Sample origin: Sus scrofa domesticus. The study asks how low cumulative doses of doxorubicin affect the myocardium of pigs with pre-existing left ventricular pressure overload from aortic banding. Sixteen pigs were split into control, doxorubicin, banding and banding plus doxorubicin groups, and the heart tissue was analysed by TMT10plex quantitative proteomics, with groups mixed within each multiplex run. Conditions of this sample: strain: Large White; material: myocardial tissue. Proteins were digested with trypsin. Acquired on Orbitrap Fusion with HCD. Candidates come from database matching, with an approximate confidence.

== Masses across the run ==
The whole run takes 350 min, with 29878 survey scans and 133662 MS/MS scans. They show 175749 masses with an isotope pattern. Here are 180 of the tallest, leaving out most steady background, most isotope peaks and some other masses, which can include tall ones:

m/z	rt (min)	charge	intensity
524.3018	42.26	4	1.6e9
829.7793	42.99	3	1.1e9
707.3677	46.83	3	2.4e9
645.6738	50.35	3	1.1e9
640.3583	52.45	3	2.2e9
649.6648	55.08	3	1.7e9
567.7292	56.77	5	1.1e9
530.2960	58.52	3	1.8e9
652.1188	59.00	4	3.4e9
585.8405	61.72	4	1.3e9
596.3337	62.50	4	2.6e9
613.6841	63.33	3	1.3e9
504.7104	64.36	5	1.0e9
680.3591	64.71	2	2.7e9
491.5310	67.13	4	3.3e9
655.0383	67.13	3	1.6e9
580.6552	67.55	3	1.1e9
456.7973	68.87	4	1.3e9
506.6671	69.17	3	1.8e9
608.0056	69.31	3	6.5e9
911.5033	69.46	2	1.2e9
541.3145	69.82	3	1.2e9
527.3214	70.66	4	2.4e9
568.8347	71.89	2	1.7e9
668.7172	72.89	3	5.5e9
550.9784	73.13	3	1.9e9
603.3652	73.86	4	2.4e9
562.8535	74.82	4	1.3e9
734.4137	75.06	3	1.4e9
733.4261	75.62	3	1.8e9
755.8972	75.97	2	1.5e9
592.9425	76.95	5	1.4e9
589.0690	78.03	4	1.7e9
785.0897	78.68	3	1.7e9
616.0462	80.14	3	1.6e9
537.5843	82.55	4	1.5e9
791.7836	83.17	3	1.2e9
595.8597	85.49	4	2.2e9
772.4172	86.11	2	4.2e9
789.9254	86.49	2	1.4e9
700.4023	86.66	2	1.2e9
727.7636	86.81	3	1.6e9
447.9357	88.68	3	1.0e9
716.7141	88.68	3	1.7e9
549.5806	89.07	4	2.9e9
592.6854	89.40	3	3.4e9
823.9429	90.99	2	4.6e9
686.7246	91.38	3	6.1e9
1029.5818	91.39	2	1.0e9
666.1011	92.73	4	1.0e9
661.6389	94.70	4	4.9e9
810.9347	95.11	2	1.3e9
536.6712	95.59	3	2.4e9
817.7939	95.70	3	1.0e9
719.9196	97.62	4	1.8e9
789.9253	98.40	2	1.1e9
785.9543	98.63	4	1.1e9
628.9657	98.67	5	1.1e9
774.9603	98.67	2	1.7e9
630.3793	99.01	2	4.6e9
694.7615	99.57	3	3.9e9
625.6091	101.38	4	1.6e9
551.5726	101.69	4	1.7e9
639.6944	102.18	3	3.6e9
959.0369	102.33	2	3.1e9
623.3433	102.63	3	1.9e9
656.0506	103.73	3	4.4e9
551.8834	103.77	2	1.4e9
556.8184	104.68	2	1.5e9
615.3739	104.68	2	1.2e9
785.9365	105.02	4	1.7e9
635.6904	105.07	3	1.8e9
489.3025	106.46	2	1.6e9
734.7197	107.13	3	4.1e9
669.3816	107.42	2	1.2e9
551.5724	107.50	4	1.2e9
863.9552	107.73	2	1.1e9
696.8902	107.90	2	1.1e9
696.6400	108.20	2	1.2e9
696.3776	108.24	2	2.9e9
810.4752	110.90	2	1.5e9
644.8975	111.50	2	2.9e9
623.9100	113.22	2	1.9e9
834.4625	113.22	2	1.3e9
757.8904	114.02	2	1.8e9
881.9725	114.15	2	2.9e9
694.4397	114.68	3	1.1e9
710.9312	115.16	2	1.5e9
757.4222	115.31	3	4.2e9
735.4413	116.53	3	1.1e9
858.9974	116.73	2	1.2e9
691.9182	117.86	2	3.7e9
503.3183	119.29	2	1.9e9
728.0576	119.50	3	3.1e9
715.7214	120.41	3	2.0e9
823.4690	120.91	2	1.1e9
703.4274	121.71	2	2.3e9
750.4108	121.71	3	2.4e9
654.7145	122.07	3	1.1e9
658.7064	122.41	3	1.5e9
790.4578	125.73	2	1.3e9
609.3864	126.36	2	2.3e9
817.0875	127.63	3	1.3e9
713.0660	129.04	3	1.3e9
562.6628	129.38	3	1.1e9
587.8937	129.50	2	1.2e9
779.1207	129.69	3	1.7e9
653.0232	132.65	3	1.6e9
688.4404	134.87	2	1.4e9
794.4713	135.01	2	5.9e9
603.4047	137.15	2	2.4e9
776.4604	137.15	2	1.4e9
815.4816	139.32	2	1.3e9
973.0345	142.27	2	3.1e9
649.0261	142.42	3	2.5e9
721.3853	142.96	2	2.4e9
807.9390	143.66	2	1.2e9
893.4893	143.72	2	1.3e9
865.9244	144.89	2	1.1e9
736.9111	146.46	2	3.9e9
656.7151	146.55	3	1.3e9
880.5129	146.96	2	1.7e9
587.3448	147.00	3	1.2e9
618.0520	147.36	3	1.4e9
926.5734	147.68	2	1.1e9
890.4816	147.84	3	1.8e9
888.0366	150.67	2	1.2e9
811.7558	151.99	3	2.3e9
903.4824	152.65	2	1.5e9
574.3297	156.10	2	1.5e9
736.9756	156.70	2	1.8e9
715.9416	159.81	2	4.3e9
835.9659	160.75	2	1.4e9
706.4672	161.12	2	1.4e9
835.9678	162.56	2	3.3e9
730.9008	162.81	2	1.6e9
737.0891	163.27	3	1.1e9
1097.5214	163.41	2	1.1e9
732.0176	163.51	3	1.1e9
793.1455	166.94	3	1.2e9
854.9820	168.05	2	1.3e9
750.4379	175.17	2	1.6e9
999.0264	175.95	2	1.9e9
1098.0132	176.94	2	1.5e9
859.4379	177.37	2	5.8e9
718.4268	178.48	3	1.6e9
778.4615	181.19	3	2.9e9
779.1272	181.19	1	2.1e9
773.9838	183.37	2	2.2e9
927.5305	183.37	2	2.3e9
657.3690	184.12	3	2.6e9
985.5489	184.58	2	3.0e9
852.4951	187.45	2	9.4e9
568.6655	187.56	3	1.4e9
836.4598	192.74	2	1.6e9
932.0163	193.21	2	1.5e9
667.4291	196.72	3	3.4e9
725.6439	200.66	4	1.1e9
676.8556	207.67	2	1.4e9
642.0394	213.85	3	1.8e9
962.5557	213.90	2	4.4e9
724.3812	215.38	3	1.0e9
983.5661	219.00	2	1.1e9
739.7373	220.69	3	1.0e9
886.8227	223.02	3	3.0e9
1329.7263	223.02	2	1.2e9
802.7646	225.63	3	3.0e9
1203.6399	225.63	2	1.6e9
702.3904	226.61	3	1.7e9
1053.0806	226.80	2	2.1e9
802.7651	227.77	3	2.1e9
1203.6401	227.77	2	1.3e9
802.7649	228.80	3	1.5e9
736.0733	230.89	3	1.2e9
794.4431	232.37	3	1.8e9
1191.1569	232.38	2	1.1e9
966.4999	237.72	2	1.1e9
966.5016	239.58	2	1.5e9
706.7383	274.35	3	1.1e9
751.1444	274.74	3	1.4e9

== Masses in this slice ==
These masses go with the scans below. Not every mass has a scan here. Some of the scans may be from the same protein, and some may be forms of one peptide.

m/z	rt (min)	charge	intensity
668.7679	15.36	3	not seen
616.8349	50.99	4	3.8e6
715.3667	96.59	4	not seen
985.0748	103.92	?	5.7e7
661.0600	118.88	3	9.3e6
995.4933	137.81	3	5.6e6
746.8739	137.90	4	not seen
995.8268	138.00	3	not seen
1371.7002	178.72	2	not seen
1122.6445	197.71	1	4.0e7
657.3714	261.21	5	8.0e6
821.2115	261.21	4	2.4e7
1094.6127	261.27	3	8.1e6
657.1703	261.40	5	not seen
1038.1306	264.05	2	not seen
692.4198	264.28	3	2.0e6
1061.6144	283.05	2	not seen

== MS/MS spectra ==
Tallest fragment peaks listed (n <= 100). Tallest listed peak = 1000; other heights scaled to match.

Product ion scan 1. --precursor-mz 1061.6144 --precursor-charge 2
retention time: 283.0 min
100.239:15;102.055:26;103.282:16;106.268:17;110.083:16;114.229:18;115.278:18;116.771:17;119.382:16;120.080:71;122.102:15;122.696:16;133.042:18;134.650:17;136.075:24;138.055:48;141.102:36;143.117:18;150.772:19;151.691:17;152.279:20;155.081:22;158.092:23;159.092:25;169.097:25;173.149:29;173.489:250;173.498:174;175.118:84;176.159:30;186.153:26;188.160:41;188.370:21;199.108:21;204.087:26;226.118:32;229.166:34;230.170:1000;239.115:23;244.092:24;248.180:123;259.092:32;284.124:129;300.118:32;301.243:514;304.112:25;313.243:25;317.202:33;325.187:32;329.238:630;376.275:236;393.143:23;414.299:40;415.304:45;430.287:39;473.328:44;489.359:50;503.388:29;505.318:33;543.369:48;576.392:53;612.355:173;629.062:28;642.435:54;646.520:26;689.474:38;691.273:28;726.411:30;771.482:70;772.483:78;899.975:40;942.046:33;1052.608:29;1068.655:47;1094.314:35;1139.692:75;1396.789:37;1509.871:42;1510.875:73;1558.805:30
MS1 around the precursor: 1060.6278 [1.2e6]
Possible peptides: no peptide assigned

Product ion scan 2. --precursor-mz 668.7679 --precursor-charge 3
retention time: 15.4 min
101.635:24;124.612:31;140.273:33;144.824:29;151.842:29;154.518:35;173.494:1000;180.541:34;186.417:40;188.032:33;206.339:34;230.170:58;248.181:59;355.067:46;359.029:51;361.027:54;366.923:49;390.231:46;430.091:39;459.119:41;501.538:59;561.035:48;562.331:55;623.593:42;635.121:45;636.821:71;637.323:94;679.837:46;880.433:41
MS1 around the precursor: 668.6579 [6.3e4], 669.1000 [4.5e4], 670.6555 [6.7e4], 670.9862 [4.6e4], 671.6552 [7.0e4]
Possible peptides: unknown

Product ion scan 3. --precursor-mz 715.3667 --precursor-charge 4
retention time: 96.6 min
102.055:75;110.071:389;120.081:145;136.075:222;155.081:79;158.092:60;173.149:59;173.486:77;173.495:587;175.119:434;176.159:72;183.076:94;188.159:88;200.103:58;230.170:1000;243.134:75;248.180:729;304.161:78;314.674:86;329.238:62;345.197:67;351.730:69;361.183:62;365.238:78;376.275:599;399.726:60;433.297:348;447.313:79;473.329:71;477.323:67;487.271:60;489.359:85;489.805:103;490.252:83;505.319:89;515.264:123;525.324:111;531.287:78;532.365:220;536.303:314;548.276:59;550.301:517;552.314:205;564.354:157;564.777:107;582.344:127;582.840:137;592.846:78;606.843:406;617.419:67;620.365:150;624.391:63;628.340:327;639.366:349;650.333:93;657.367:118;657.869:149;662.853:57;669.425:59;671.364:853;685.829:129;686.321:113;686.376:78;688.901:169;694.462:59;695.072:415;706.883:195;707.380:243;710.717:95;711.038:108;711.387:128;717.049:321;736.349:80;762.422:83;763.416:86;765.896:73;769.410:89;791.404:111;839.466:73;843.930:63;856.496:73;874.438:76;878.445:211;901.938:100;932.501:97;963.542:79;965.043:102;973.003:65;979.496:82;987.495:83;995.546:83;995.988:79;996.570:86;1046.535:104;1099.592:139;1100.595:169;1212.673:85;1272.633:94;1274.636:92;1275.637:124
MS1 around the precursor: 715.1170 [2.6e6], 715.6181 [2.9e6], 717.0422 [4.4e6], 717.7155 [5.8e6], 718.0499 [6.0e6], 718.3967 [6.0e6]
Possible peptides:
  (tmt)-QGIEM(ox)HLFRVETHRDLSTWTR as its M+1 isotope [long shot, 35%]
  (tmt)-Q(deam)GIEM(ox)HLFRVETHRDLSTWTR [long shot, 5%]
  anything else [toss-up, 60%]
Protein: Beta-2-syntrophin (A0A8D1PL56), if the peptide is right
Ion assignments (top candidate): 102.055 [imm E] | 110.071 [imm H] | 120.081 [imm F] | 158.092 [y(1)-NH3+] | 175.119 [y(1)+] | 230.170 [cleaved tag] | 639.366 [b(4)-H2O+] | 650.333 [y(5)+] | 657.367 [b(4)+] | 763.416 [y(6)+] | 843.930 [b(12)++] | 878.445 [y(7)+] | 1272.633 [y(10)+]

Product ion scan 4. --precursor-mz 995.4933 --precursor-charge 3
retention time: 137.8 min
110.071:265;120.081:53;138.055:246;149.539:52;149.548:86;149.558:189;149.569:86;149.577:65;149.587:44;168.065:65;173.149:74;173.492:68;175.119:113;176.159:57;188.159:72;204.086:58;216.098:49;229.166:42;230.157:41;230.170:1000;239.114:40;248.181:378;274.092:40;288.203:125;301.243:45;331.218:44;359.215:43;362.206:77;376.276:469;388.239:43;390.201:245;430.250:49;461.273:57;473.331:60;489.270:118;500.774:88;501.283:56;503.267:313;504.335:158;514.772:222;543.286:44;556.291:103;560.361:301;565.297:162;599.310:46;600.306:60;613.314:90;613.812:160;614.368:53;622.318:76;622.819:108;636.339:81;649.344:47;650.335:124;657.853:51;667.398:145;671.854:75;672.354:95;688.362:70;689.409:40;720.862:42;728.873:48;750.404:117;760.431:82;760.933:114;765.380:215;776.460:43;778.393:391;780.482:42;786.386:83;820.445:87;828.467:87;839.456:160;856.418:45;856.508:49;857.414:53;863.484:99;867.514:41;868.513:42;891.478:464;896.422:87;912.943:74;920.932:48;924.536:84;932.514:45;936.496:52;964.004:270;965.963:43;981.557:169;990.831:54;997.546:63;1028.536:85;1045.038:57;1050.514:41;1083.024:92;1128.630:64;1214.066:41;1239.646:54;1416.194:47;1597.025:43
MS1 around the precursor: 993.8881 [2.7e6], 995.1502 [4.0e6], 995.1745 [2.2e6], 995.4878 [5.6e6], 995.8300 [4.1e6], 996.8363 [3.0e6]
Possible peptides:
  (tmt)-C(cam)VFEMPNENDK(tmt)LNDMEPSK(tmt) [near certain, 98%]
Protein: a variant or close relative of Vesicle-associated membrane protein-associated protein A (VAPA, A0A5G2RB73)
Ion assignments: 120.081 [imm F] | 230.170 [cleaved tag] | 362.206 [a(1)+] | 376.276 [y(1)+] | 390.201 [b(1)+] | 461.273 [a(2)+] | 489.270 [b(2)+] | 560.361 [y(3)+] | 636.339 [b(3)+] | 689.409 [y(4)+] | 760.431 [y(9)++] | 760.933 [y(9)++ iso1] | 765.380 [b(4)+] | 820.445 [y(5)+] | 896.422 [b(5)+] | 1045.038 [y(14)++] | 1083.024 [b(14)++]

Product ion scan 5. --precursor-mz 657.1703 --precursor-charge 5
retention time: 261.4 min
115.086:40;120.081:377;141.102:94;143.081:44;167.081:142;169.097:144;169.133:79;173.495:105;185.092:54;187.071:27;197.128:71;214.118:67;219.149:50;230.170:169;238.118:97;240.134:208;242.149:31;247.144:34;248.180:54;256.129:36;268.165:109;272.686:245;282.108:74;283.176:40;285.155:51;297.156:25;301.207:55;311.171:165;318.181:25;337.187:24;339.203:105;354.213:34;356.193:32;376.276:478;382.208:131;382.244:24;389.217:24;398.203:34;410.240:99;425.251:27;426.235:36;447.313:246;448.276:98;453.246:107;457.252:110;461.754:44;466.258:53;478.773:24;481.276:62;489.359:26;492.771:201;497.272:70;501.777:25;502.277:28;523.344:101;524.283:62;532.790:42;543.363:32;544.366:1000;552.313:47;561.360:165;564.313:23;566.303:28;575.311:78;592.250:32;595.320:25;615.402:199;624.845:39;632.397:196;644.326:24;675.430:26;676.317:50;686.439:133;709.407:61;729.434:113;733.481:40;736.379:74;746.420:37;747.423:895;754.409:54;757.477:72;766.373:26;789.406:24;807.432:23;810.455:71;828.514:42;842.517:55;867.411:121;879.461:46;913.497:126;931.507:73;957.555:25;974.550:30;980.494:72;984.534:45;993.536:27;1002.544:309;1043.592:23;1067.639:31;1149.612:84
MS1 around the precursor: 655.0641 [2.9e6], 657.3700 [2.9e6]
Possible peptides:
  (tmt)-AFLADPSAFVAAAPVAAATTAAPAAAAAAPAK(tmt) [near certain, 99%]
Protein: Large ribosomal subunit protein uL10 (RPLP0, Q29214)
Ion assignments: 115.086 [internal AA-CO] | 120.081 [imm F] | 141.102 [internal AP-CO] | 143.081 [internal AA] | 167.081 [internal PS-H2O] | 169.097 [internal AP] | 169.133 [internal PV-CO] | 185.092 [internal PS] | 187.071 [internal AD] | 197.128 [internal PV] | 214.118 [internal AAA] | 219.149 [internal FV-CO] | 230.170 [cleaved tag] | 238.118 [internal PSA-H2O] | 240.134 [internal AAP] | 242.149 [internal VAA] | 247.144 [internal FV] | 256.129 [internal PSA] | 268.165 [internal APV] | 272.686 [y(3)++] | 285.155 [internal AAAA] | 301.207 [b(1)+] | 311.171 [internal AAAP] | 318.181 [internal AFV] | 339.203 [internal AAPV] | 376.276 [y(1)+] | 382.208 [internal PAAAA] | 389.217 [internal AFVA] | 410.240 [internal PVAAA] | 447.313 [y(2)+] | 448.276 [b(2)+] | 453.246 [internal PAAAAA] | 544.366 [y(3)+] | 561.360 [b(3)+] | 615.402 [y(4)+] | 632.397 [b(4)+] | 686.439 [y(5)+] | 747.423 [b(5)+] | 757.477 [y(6)+] | 828.514 [y(7)+] | 913.497 [b(7)-H2O+] | 931.507 [b(7)+] | 974.550 [a(8)+] | 984.534 [b(8)-H2O+] | 1002.544 [b(8)+] | 1067.639 [y(10)+] | 1149.612 [b(9)+]
Probably co-isolated: (tmt)-LSVEALNSLTGEFK(tmt) (3+), giving 523.344 [y(2)+] | 709.407 [y(4)+] | 729.434 [b(5)+] | 810.455 [y(5)+] | 842.517 [b(6)+] | 1043.592 [b(8)+]

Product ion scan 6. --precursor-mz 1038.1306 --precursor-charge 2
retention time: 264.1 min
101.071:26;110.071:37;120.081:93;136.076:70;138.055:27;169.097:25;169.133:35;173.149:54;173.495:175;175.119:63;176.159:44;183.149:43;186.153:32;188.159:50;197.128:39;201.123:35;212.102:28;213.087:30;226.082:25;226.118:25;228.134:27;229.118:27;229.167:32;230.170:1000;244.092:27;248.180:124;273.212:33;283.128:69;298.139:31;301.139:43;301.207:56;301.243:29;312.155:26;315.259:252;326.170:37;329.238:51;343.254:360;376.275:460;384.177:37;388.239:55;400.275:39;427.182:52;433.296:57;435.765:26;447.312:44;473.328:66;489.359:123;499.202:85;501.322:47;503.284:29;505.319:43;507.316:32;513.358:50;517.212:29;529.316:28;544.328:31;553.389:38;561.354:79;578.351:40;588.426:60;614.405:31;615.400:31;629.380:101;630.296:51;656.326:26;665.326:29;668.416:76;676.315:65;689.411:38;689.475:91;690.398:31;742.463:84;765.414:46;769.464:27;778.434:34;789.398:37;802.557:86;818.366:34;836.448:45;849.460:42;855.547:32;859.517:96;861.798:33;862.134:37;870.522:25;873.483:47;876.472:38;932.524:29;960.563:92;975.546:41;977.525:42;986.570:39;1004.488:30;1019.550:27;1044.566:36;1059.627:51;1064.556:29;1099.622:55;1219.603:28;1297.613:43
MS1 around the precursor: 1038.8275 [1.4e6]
Possible peptides:
  (tmt)-IPIDTYNNILTVLK(tmt) [near certain, 99%]
Protein: Vacuolar protein sorting-associated protein 35 (A0A480X4F2)
Ion assignments: 136.076 [imm Y] | 230.170 [cleaved tag] | 315.259 [a(1)+] | 326.170 [internal PID] | 343.254 [b(1)+] | 376.275 [y(1)+] | 489.359 [y(2)+] | 553.389 [b(3)+] | 588.426 [y(3)+] | 668.416 [b(4)+] | 689.475 [y(4)+] | 769.464 [b(5)+] | 802.557 [y(5)+] | 932.524 [b(6)+]
Probably co-isolated: (tmt)-ASLQLLEDVWENAK(tmt) (2+), giving 388.239 [b(2)+] | 447.312 [y(2)+] | 501.322 [b(3)+] | 561.354 [y(3)+] | 629.380 [b(4)+] | 690.398 [y(4)+] | 742.463 [b(5)+] | 855.547 [b(6)+] | 876.472 [y(5)+] | 975.546 [y(6)+] | 1099.622 [b(8)+]

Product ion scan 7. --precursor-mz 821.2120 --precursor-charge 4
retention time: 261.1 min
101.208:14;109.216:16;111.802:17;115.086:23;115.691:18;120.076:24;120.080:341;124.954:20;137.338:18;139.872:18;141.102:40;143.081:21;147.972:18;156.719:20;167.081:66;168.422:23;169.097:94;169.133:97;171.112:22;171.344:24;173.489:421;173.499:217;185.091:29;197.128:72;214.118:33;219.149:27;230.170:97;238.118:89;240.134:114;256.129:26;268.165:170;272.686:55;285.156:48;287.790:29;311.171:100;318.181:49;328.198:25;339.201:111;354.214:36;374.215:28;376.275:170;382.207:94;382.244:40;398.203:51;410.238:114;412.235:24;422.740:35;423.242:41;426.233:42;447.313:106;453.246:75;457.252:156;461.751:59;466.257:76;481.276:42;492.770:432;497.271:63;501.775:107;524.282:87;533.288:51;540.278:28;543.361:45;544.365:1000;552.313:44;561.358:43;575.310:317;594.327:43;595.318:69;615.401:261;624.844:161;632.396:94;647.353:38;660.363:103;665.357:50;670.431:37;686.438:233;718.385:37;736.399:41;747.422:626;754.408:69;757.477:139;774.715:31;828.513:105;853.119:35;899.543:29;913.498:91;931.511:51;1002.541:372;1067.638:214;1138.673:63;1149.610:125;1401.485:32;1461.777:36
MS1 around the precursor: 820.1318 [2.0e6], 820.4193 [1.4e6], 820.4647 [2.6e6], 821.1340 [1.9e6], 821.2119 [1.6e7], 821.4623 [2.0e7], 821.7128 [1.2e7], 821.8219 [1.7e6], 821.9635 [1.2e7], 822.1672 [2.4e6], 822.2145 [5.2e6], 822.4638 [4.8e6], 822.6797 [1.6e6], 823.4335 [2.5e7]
The same neutral mass as scan 5, in a different charge state and at about the same time. The peaks in common include that scan's y(2)+, y(3)+, y(3)++, y(4)+, y(5)+, y(6)+, y(7)+ and y(10)+.
Possible peptides:
  (tmt)-AFLADPSAFVAAAPVAAATTAAPAAAAAAPAK(tmt) [near certain, 99%]
Protein: Large ribosomal subunit protein uL10 (RPLP0, Q29214)
Ion assignments: 115.086 [internal AA-CO] | 120.080 [imm F] | 141.102 [internal AP-CO] | 143.081 [internal AA] | 167.081 [internal PS-H2O] | 169.097 [internal AP] | 169.133 [internal PV-CO] | 171.112 [internal VA] | 185.091 [internal PS] | 197.128 [internal PV] | 214.118 [internal AAA] | 230.170 [cleaved tag] | 238.118 [internal PSA-H2O] | 240.134 [internal AAP] | 256.129 [internal PSA] | 268.165 [internal APV] | 272.686 [y(3)++] | 285.156 [internal AAAA] | 311.171 [internal AAAP] | 318.181 [internal AFV] | 339.201 [internal AAPV] | 376.275 [y(1)+] | 382.207 [internal PAAAA] | 410.238 [internal PVAAA] | 447.313 [y(2)+] | 453.246 [internal PAAAAA] | 544.365 [y(3)+] | 561.358 [b(3)+] | 615.401 [y(4)+] | 632.396 [b(4)+] | 686.438 [y(5)+] | 747.422 [b(5)+] | 757.477 [y(6)+] | 828.513 [y(7)+] | 899.543 [y(8)+] | 913.498 [b(7)-H2O+] | 931.511 [b(7)+] | 1002.541 [b(8)+] | 1067.638 [y(10)+] | 1138.673 [y(11)+] | 1149.610 [b(9)+] | 1461.777 [b(13)+]

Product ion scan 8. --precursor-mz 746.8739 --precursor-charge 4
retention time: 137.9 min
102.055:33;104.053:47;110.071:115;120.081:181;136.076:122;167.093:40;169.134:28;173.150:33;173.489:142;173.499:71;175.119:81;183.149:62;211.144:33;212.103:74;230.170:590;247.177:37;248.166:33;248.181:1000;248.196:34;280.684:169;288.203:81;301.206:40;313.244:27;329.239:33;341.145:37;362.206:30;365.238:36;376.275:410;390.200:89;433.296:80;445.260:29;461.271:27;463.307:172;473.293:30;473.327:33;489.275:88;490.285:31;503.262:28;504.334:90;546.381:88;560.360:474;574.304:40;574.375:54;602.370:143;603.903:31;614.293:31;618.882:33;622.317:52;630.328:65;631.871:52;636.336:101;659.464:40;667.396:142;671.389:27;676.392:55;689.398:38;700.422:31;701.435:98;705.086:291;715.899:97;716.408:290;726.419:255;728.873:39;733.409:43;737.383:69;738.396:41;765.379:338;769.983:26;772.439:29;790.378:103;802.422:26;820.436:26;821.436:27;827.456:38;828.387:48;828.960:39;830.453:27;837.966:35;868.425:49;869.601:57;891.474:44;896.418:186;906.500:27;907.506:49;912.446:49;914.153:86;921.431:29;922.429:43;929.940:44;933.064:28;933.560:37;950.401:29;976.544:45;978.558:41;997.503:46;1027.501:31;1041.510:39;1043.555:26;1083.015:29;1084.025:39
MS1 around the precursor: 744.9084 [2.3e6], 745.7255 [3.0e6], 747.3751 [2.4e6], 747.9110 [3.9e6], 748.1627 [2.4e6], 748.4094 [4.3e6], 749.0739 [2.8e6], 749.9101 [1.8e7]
The same neutral mass as scan 4, at another charge and at about the same time. Recurring here: that scan's b(3)+, b(4)+, b(5)+, b(14)++, y(1)+, y(3)+, y(4)+ and y(5)+.
Possible peptides:
  (tmt)-C(cam)VFEMPNENDK(tmt)LNDMEPSK(tmt) [near certain, 99%]
Protein: a variant or close relative of Vesicle-associated membrane protein-associated protein A (VAPA, A0A5G2RB73)
Ion assignments: 102.055 [imm E] | 104.053 [imm M] | 120.081 [imm F] | 230.170 [cleaved tag] | 280.684 [y(3)++] | 341.145 [internal PNE] | 362.206 [a(1)+] | 376.275 [y(1)+] | 390.200 [b(1)+] | 461.271 [a(2)+] | 463.307 [y(2)+] | 560.360 [y(3)+] | 636.336 [b(3)+] | 671.389 [y(4)-H2O+] | 689.398 [y(4)+] | 700.422 [internal NDK(tmt)L] | 737.383 [a(4)+] | 765.379 [b(4)+] | 820.436 [y(5)+] | 821.436 [y(5)+ iso1] | 868.425 [a(5)+] | 896.418 [b(5)+] | 1083.015 [b(14)++]

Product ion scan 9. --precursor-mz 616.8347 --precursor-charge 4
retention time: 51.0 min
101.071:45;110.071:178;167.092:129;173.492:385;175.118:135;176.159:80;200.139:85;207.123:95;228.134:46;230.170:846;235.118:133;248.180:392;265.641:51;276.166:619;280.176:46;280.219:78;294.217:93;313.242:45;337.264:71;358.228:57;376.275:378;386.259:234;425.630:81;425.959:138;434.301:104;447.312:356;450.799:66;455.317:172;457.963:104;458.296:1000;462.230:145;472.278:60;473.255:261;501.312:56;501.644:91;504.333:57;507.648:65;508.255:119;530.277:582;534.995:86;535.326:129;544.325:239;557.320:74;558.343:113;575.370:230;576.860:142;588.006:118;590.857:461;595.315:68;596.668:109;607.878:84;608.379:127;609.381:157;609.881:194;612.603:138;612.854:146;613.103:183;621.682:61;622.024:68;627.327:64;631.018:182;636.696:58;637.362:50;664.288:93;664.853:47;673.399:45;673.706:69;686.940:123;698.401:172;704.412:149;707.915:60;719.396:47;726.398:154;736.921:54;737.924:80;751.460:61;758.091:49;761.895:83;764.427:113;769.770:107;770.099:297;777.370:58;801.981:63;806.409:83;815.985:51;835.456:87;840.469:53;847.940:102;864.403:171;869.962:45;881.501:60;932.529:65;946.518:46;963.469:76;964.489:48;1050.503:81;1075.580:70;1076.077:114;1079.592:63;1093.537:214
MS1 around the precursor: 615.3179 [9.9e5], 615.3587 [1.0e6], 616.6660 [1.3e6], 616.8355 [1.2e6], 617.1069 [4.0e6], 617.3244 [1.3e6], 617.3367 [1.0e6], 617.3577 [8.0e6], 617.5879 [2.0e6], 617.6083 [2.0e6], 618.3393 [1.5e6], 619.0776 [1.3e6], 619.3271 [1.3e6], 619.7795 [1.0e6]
Possible peptides:
  (tmt)-QDGPVPK(tmt)PHSVSLSDADTR [near certain, 99%]
Protein: Vesicle-associated membrane protein-associated protein A (VAPA, A0A5G2RB73)
Ion assignments: 101.071 [imm Q] | 110.071 [imm H] | 175.118 [y(1)+] | 230.170 [cleaved tag] | 276.166 [y(2)+] | 358.228 [b(1)+] | 462.230 [y(4)+] | 472.278 [b(9)+++] | 473.255 [b(2)+] | 530.277 [b(3)+] | 590.857 [b(7)++] | 627.327 [b(4)+] | 664.288 [y(6)+] | 698.401 [a(5)+] | 707.915 [b(9)++] | 726.398 [b(5)+] | 777.370 [y(7)+] | 864.403 [y(8)+] | 869.962 [y(14)++] | 963.469 [y(9)+] | 1050.503 [y(10)+]
Probably co-isolated: (tmt)-K(tmt)LAEK(tmt)DEEMEQAK(tmt) (4+), giving 376.275 [y(1)+] | 447.312 [y(2)+] | 575.370 [y(3)+] | 704.412 [y(4)+] | 835.456 [y(5)+] | 964.489 [y(6)+] | 1093.537 [y(7)+]

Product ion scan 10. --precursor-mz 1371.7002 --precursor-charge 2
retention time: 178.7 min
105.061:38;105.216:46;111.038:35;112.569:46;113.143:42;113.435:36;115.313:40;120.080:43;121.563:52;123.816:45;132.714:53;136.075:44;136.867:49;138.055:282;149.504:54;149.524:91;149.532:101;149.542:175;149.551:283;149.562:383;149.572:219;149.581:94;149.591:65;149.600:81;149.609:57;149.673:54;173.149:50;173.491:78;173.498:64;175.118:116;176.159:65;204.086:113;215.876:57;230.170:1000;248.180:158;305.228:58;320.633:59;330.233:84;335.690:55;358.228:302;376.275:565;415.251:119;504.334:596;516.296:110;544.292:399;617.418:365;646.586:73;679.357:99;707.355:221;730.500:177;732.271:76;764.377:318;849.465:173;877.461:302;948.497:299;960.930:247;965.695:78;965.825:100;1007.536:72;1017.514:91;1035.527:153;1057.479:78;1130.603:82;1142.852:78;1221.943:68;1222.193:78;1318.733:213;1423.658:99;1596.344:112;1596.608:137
Possible peptides: not identified

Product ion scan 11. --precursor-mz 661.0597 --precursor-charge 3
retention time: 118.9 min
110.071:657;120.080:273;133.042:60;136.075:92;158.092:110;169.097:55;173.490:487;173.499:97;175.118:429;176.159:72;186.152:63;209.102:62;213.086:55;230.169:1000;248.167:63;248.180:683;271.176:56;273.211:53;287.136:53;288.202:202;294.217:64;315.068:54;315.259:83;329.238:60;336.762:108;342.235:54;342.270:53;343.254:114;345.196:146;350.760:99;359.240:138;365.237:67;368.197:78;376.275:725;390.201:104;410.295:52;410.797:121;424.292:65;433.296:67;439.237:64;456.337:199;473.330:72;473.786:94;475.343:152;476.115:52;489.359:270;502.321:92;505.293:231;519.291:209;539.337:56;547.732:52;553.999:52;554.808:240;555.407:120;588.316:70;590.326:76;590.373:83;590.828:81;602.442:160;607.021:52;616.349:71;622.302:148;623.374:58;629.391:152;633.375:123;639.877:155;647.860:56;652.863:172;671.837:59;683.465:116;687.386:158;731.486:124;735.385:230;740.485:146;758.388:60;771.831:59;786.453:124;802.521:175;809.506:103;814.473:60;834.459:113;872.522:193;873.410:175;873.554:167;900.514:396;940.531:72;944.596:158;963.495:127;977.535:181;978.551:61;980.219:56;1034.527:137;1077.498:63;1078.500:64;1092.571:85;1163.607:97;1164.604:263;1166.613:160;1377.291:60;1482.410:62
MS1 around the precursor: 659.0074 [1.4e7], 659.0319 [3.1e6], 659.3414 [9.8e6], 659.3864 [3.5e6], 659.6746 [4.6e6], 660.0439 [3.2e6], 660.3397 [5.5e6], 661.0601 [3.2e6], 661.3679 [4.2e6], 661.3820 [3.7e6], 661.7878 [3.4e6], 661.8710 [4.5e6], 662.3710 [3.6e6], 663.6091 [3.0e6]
Possible peptides:
  (tmt)-ILVQGC(cam)HAAAELIK(tmt) [near certain, 99%]
Protein: Beta-2-syntrophin (A0A8D1PL56)
Ion assignments: 110.071 [imm H] | 133.042 [imm C(cam)] | 230.169 [cleaved tag] | 315.259 [a(1)+] | 343.254 [b(1)+] | 376.275 [y(1)+] | 456.337 [b(2)+] | 489.359 [y(2)+] | 519.291 [b(7)++] | 554.808 [b(8)++] | 555.407 [b(3)+] | 590.326 [b(9)++] | 590.828 [b(9)++ iso1] | 602.442 [y(3)+] | 683.465 [b(4)+] | 731.486 [y(4)+] | 740.485 [b(5)+] | 802.521 [y(5)+] | 872.522 [a(6)+] | 873.554 [y(6)+] | 900.514 [b(6)+] | 944.596 [y(7)+]

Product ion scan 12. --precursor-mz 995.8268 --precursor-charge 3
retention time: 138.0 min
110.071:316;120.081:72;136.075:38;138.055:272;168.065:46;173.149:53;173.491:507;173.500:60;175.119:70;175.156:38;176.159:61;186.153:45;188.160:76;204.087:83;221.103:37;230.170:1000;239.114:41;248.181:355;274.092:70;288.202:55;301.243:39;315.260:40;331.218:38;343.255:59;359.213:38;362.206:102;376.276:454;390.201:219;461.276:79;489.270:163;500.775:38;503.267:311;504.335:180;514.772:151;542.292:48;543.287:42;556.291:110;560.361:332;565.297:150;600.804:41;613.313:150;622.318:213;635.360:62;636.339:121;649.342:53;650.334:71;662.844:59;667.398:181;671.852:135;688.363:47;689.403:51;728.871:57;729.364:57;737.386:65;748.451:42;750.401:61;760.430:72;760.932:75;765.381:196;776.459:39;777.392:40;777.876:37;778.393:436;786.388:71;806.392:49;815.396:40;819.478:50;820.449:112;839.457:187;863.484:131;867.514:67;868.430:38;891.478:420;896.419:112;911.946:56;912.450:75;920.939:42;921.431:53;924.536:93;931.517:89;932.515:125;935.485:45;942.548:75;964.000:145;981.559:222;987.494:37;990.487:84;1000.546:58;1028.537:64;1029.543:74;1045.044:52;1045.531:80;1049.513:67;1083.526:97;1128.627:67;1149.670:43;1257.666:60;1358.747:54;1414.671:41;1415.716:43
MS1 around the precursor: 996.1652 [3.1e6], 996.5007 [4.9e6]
Possible peptides:
  (tmt)-C(cam)VFEMPNEN(deam)DK(tmt)LNDMEPSK(tmt) [toss-up, 40%]
  (tmt)-C(cam)VFEMPNENDK(tmt)LNDMEPSK(tmt) as its M+1 isotope [long shot, 30%]
  (tmt)-C(cam)VFEMPN(deam)ENDK(tmt)LNDMEPSK(tmt) [long shot, 25%]
Protein: a variant or close relative of Vesicle-associated membrane protein-associated protein A (VAPA, A0A5G2RB73)
Ion assignments (top candidate): 120.081 [imm F] | 230.170 [cleaved tag] | 362.206 [a(1)+] | 376.276 [y(1)+] | 390.201 [b(1)+] | 461.276 [a(2)+] | 489.270 [b(2)+] | 560.361 [y(3)+] | 636.339 [b(3)+] | 689.403 [y(4)+] | 737.386 [a(4)+] | 760.430 [y(9)++] | 760.932 [y(9)++ iso1] | 765.381 [b(4)+] | 820.449 [y(5)+] | 868.430 [a(5)+] | 896.419 [b(5)+] | 912.450 [b(11)++] | 1045.531 [y(14)++] | 1049.513 [y(7)+] | 1083.526 [b(14)++]

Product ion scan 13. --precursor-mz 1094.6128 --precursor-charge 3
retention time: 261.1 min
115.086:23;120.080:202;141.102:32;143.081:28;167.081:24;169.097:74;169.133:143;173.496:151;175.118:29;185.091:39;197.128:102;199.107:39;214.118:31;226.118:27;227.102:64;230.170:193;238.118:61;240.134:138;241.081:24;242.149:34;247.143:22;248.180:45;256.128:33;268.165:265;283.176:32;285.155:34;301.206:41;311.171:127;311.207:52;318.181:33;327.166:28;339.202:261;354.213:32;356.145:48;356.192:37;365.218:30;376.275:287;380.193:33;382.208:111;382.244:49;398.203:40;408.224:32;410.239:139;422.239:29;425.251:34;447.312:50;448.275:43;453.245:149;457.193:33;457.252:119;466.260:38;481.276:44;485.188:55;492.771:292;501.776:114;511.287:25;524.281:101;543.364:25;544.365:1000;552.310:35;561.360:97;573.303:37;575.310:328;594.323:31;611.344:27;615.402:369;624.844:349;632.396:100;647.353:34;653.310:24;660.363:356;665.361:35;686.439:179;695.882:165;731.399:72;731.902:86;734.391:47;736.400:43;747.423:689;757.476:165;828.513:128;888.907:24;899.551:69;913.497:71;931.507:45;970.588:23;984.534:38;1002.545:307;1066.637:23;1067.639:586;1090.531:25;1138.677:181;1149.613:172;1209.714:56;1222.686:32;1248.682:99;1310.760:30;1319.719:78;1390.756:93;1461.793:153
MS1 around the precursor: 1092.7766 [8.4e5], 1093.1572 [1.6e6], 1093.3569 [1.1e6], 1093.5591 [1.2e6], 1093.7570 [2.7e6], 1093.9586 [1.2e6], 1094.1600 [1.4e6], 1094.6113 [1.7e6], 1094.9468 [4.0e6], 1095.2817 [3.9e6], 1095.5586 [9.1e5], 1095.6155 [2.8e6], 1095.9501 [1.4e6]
Same neutral mass as scan 5, at another charge and at about the same time. Recurring here: that scan's y(1)+, y(2)+, y(3)+, y(4)+, y(5)+, y(6)+, y(7)+ and y(10)+.
Possible peptides:
  (tmt)-AFLADPSAFVAAAPVAAATTAAPAAAAAAPAK(tmt) [near certain, 99%]
Protein: Large ribosomal subunit protein uL10 (RPLP0, Q29214)
Ion assignments: 115.086 [internal AA-CO] | 120.080 [imm F] | 141.102 [internal AP-CO] | 143.081 [internal AA] | 167.081 [internal PS-H2O] | 169.097 [internal AP] | 169.133 [internal PV-CO] | 185.091 [internal PS] | 197.128 [internal PV] | 214.118 [internal AAA] | 230.170 [cleaved tag] | 238.118 [internal PSA-H2O] | 240.134 [internal AAP] | 242.149 [internal VAA] | 247.143 [internal FV] | 256.128 [internal PSA] | 268.165 [internal APV] | 285.155 [internal AAAA] | 301.206 [b(1)+] | 311.171 [internal AAAP] | 318.181 [internal AFV] | 339.202 [internal AAPV] | 376.275 [y(1)+] | 382.208 [internal PAAAA] | 410.239 [internal PVAAA] | 447.312 [y(2)+] | 448.275 [b(2)+] | 453.245 [internal PAAAAA] | 511.287 [internal PVAAAT] | 544.365 [y(3)+] | 561.360 [b(3)+] | 573.303 [internal PSAFVA] | 615.402 [y(4)+] | 632.396 [b(4)+] | 686.439 [y(5)+] | 747.423 [b(5)+] | 757.476 [y(6)+] | 828.513 [y(7)+] | 899.551 [y(8)+] | 913.497 [b(7)-H2O+] | 931.507 [b(7)+] | 970.588 [y(9)+] | 984.534 [b(8)-H2O+] | 1002.545 [b(8)+] | 1067.639 [y(10)+] | 1138.677 [y(11)+] | 1149.613 [b(9)+] | 1209.714 [y(12)+] | 1248.682 [b(10)+] | 1310.760 [y(13)+] | 1319.719 [b(11)+] | 1390.756 [b(12)+] | 1461.793 [b(13)+]

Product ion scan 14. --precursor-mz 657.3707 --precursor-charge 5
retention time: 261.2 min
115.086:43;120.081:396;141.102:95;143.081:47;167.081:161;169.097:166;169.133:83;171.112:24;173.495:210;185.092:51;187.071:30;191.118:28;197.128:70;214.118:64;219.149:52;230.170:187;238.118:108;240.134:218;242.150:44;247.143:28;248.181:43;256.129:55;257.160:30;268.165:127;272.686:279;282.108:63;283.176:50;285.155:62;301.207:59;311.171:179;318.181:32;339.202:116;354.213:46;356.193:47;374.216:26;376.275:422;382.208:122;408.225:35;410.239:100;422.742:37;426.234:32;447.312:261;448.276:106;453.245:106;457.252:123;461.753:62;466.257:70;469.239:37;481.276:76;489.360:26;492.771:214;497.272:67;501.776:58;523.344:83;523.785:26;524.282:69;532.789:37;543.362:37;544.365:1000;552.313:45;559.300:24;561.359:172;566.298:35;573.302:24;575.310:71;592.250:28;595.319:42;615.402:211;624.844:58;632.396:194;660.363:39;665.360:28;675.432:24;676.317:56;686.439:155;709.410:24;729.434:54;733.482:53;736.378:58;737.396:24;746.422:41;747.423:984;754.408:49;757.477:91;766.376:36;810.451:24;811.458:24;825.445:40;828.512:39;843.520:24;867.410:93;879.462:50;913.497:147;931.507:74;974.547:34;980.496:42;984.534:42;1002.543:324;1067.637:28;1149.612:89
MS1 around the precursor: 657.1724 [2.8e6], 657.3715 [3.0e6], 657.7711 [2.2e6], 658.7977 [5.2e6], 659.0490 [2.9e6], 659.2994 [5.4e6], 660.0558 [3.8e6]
Possible peptides:
  (tmt)-AFLADPSAFVAAAPVAAATTAAPAAAAAAPAK(tmt) as its M+1 isotope [near certain, 99%]
Protein: Large ribosomal subunit protein uL10 (RPLP0, Q29214)
Ion assignments: 115.086 [internal AA-CO] | 120.081 [imm F] | 141.102 [internal AP-CO] | 143.081 [internal AA] | 167.081 [internal PS-H2O] | 169.097 [internal AP] | 169.133 [internal PV-CO] | 171.112 [internal VA] | 185.092 [internal PS] | 187.071 [internal AD] | 197.128 [internal PV] | 214.118 [internal AAA] | 219.149 [internal FV-CO] | 230.170 [cleaved tag] | 238.118 [internal PSA-H2O] | 240.134 [internal AAP] | 242.150 [internal VAA] | 247.143 [internal FV] | 256.129 [internal PSA] | 268.165 [internal APV] | 272.686 [y(3)++] | 285.155 [internal AAAA] | 301.207 [b(1)+] | 311.171 [internal AAAP] | 318.181 [internal AFV] | 339.202 [internal AAPV] | 376.275 [y(1)+] | 382.208 [internal PAAAA] | 410.239 [internal PVAAA] | 447.312 [y(2)+] | 448.276 [b(2)+] | 453.245 [internal PAAAAA] | 544.365 [y(3)+] | 561.359 [b(3)+] | 573.302 [internal PSAFVA] | 615.402 [y(4)+] | 632.396 [b(4)+] | 686.439 [y(5)+] | 747.423 [b(5)+] | 757.477 [y(6)+] | 828.512 [y(7)+] | 913.497 [b(7)-H2O+] | 931.507 [b(7)+] | 974.547 [a(8)+] | 984.534 [b(8)-H2O+] | 1002.543 [b(8)+] | 1067.637 [y(10)+] | 1149.612 [b(9)+]

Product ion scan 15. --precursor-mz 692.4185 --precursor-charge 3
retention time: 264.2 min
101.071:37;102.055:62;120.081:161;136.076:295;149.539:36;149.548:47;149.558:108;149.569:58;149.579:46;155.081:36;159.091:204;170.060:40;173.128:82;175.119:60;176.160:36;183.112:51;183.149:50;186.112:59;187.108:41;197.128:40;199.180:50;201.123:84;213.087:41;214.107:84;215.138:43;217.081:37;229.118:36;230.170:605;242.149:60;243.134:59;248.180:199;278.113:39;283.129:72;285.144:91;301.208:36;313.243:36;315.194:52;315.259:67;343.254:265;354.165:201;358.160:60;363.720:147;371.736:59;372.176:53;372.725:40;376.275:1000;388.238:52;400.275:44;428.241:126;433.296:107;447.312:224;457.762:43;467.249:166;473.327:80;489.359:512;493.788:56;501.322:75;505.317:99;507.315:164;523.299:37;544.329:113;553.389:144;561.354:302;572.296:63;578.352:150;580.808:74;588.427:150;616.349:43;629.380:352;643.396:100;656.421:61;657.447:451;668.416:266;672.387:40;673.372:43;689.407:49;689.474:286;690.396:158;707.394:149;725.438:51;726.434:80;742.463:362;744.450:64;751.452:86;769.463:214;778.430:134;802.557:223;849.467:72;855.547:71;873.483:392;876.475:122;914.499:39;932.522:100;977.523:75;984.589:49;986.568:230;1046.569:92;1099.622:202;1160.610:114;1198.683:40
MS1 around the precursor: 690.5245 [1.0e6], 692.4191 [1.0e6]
Same neutral mass as scan 6, in a different charge state and at about the same time. The peaks in common include that scan's b(4)+, b(5)+, b(6)+, y(1)+, y(2)+, y(3)+, y(4)+ and y(5)+.
Possible peptides:
  (tmt)-IPIDTYNNILTVLK(tmt) [near certain, 99%]
Protein: Vacuolar protein sorting-associated protein 35 (A0A480X4F2)
Ion assignments: 136.076 [imm Y] | 230.170 [cleaved tag] | 315.259 [a(1)+] | 343.254 [b(1)+] | 376.275 [y(1)+] | 489.359 [y(2)+] | 553.389 [b(3)+] | 588.427 [y(3)+] | 668.416 [b(4)+] | 689.474 [y(4)+] | 751.452 [b(5)-H2O+] | 769.463 [b(5)+] | 802.557 [y(5)+] | 932.522 [b(6)+] | 1046.569 [b(7)+] | 1160.610 [b(8)+]
Probably co-isolated: (tmt)-ASLQLLEDVWENAK(tmt) (3+), giving 388.238 [b(2)+] | 447.312 [y(2)+] | 501.322 [b(3)+] | 561.354 [y(3)+] | 629.380 [b(4)+] | 690.396 [y(4)+] | 742.463 [b(5)+] | 855.547 [b(6)+] | 876.475 [y(5)+] | 984.589 [b(7)+] | 1099.622 [b(8)+] | 1198.683 [b(9)+]

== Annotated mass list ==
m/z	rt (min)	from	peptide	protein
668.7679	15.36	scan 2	unknown	-
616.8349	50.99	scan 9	(tmt)-QDGPVPK(tmt)PHSVSLSDADTR	VAPA
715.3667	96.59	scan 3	(tmt)-QGIEM(ox)HLFRVETHRDLSTWTR as its M+1 isotope (only a guess)	Beta-2-syntrophin (A0A8D1PL56), if the peptide is right
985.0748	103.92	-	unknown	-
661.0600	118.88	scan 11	(tmt)-ILVQGC(cam)HAAAELIK(tmt)	Beta-2-syntrophin (A0A8D1PL56)
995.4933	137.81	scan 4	(tmt)-C(cam)VFEMPNENDK(tmt)LNDMEPSK(tmt)	a variant or close relative of VAPA
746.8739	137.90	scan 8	(tmt)-C(cam)VFEMPNENDK(tmt)LNDMEPSK(tmt)	a variant or close relative of VAPA
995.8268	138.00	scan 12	(tmt)-C(cam)VFEMPNEN(deam)DK(tmt)LNDMEPSK(tmt) (modification uncertain)	a variant or close relative of VAPA
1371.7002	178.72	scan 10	unknown	-
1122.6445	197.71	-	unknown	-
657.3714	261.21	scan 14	(tmt)-AFLADPSAFVAAAPVAAATTAAPAAAAAAPAK(tmt) as its M+1 isotope	RPLP0
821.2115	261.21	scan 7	(tmt)-AFLADPSAFVAAAPVAAATTAAPAAAAAAPAK(tmt)	RPLP0
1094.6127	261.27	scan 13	(tmt)-AFLADPSAFVAAAPVAAATTAAPAAAAAAPAK(tmt)	RPLP0
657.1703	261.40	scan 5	(tmt)-AFLADPSAFVAAAPVAAATTAAPAAAAAAPAK(tmt)	RPLP0
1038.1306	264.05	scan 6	(tmt)-IPIDTYNNILTVLK(tmt)	Vacuolar protein sorting-associated protein 35 (A0A480X4F2)
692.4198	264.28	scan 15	(tmt)-IPIDTYNNILTVLK(tmt)	Vacuolar protein sorting-associated protein 35 (A0A480X4F2)
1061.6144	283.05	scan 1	unknown	-

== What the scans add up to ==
- Scans 4, 8, 9 and 12: 2 peptides of Vesicle-associated membrane protein-associated protein A (VAPA, A0A5G2RB73) or of its close relatives.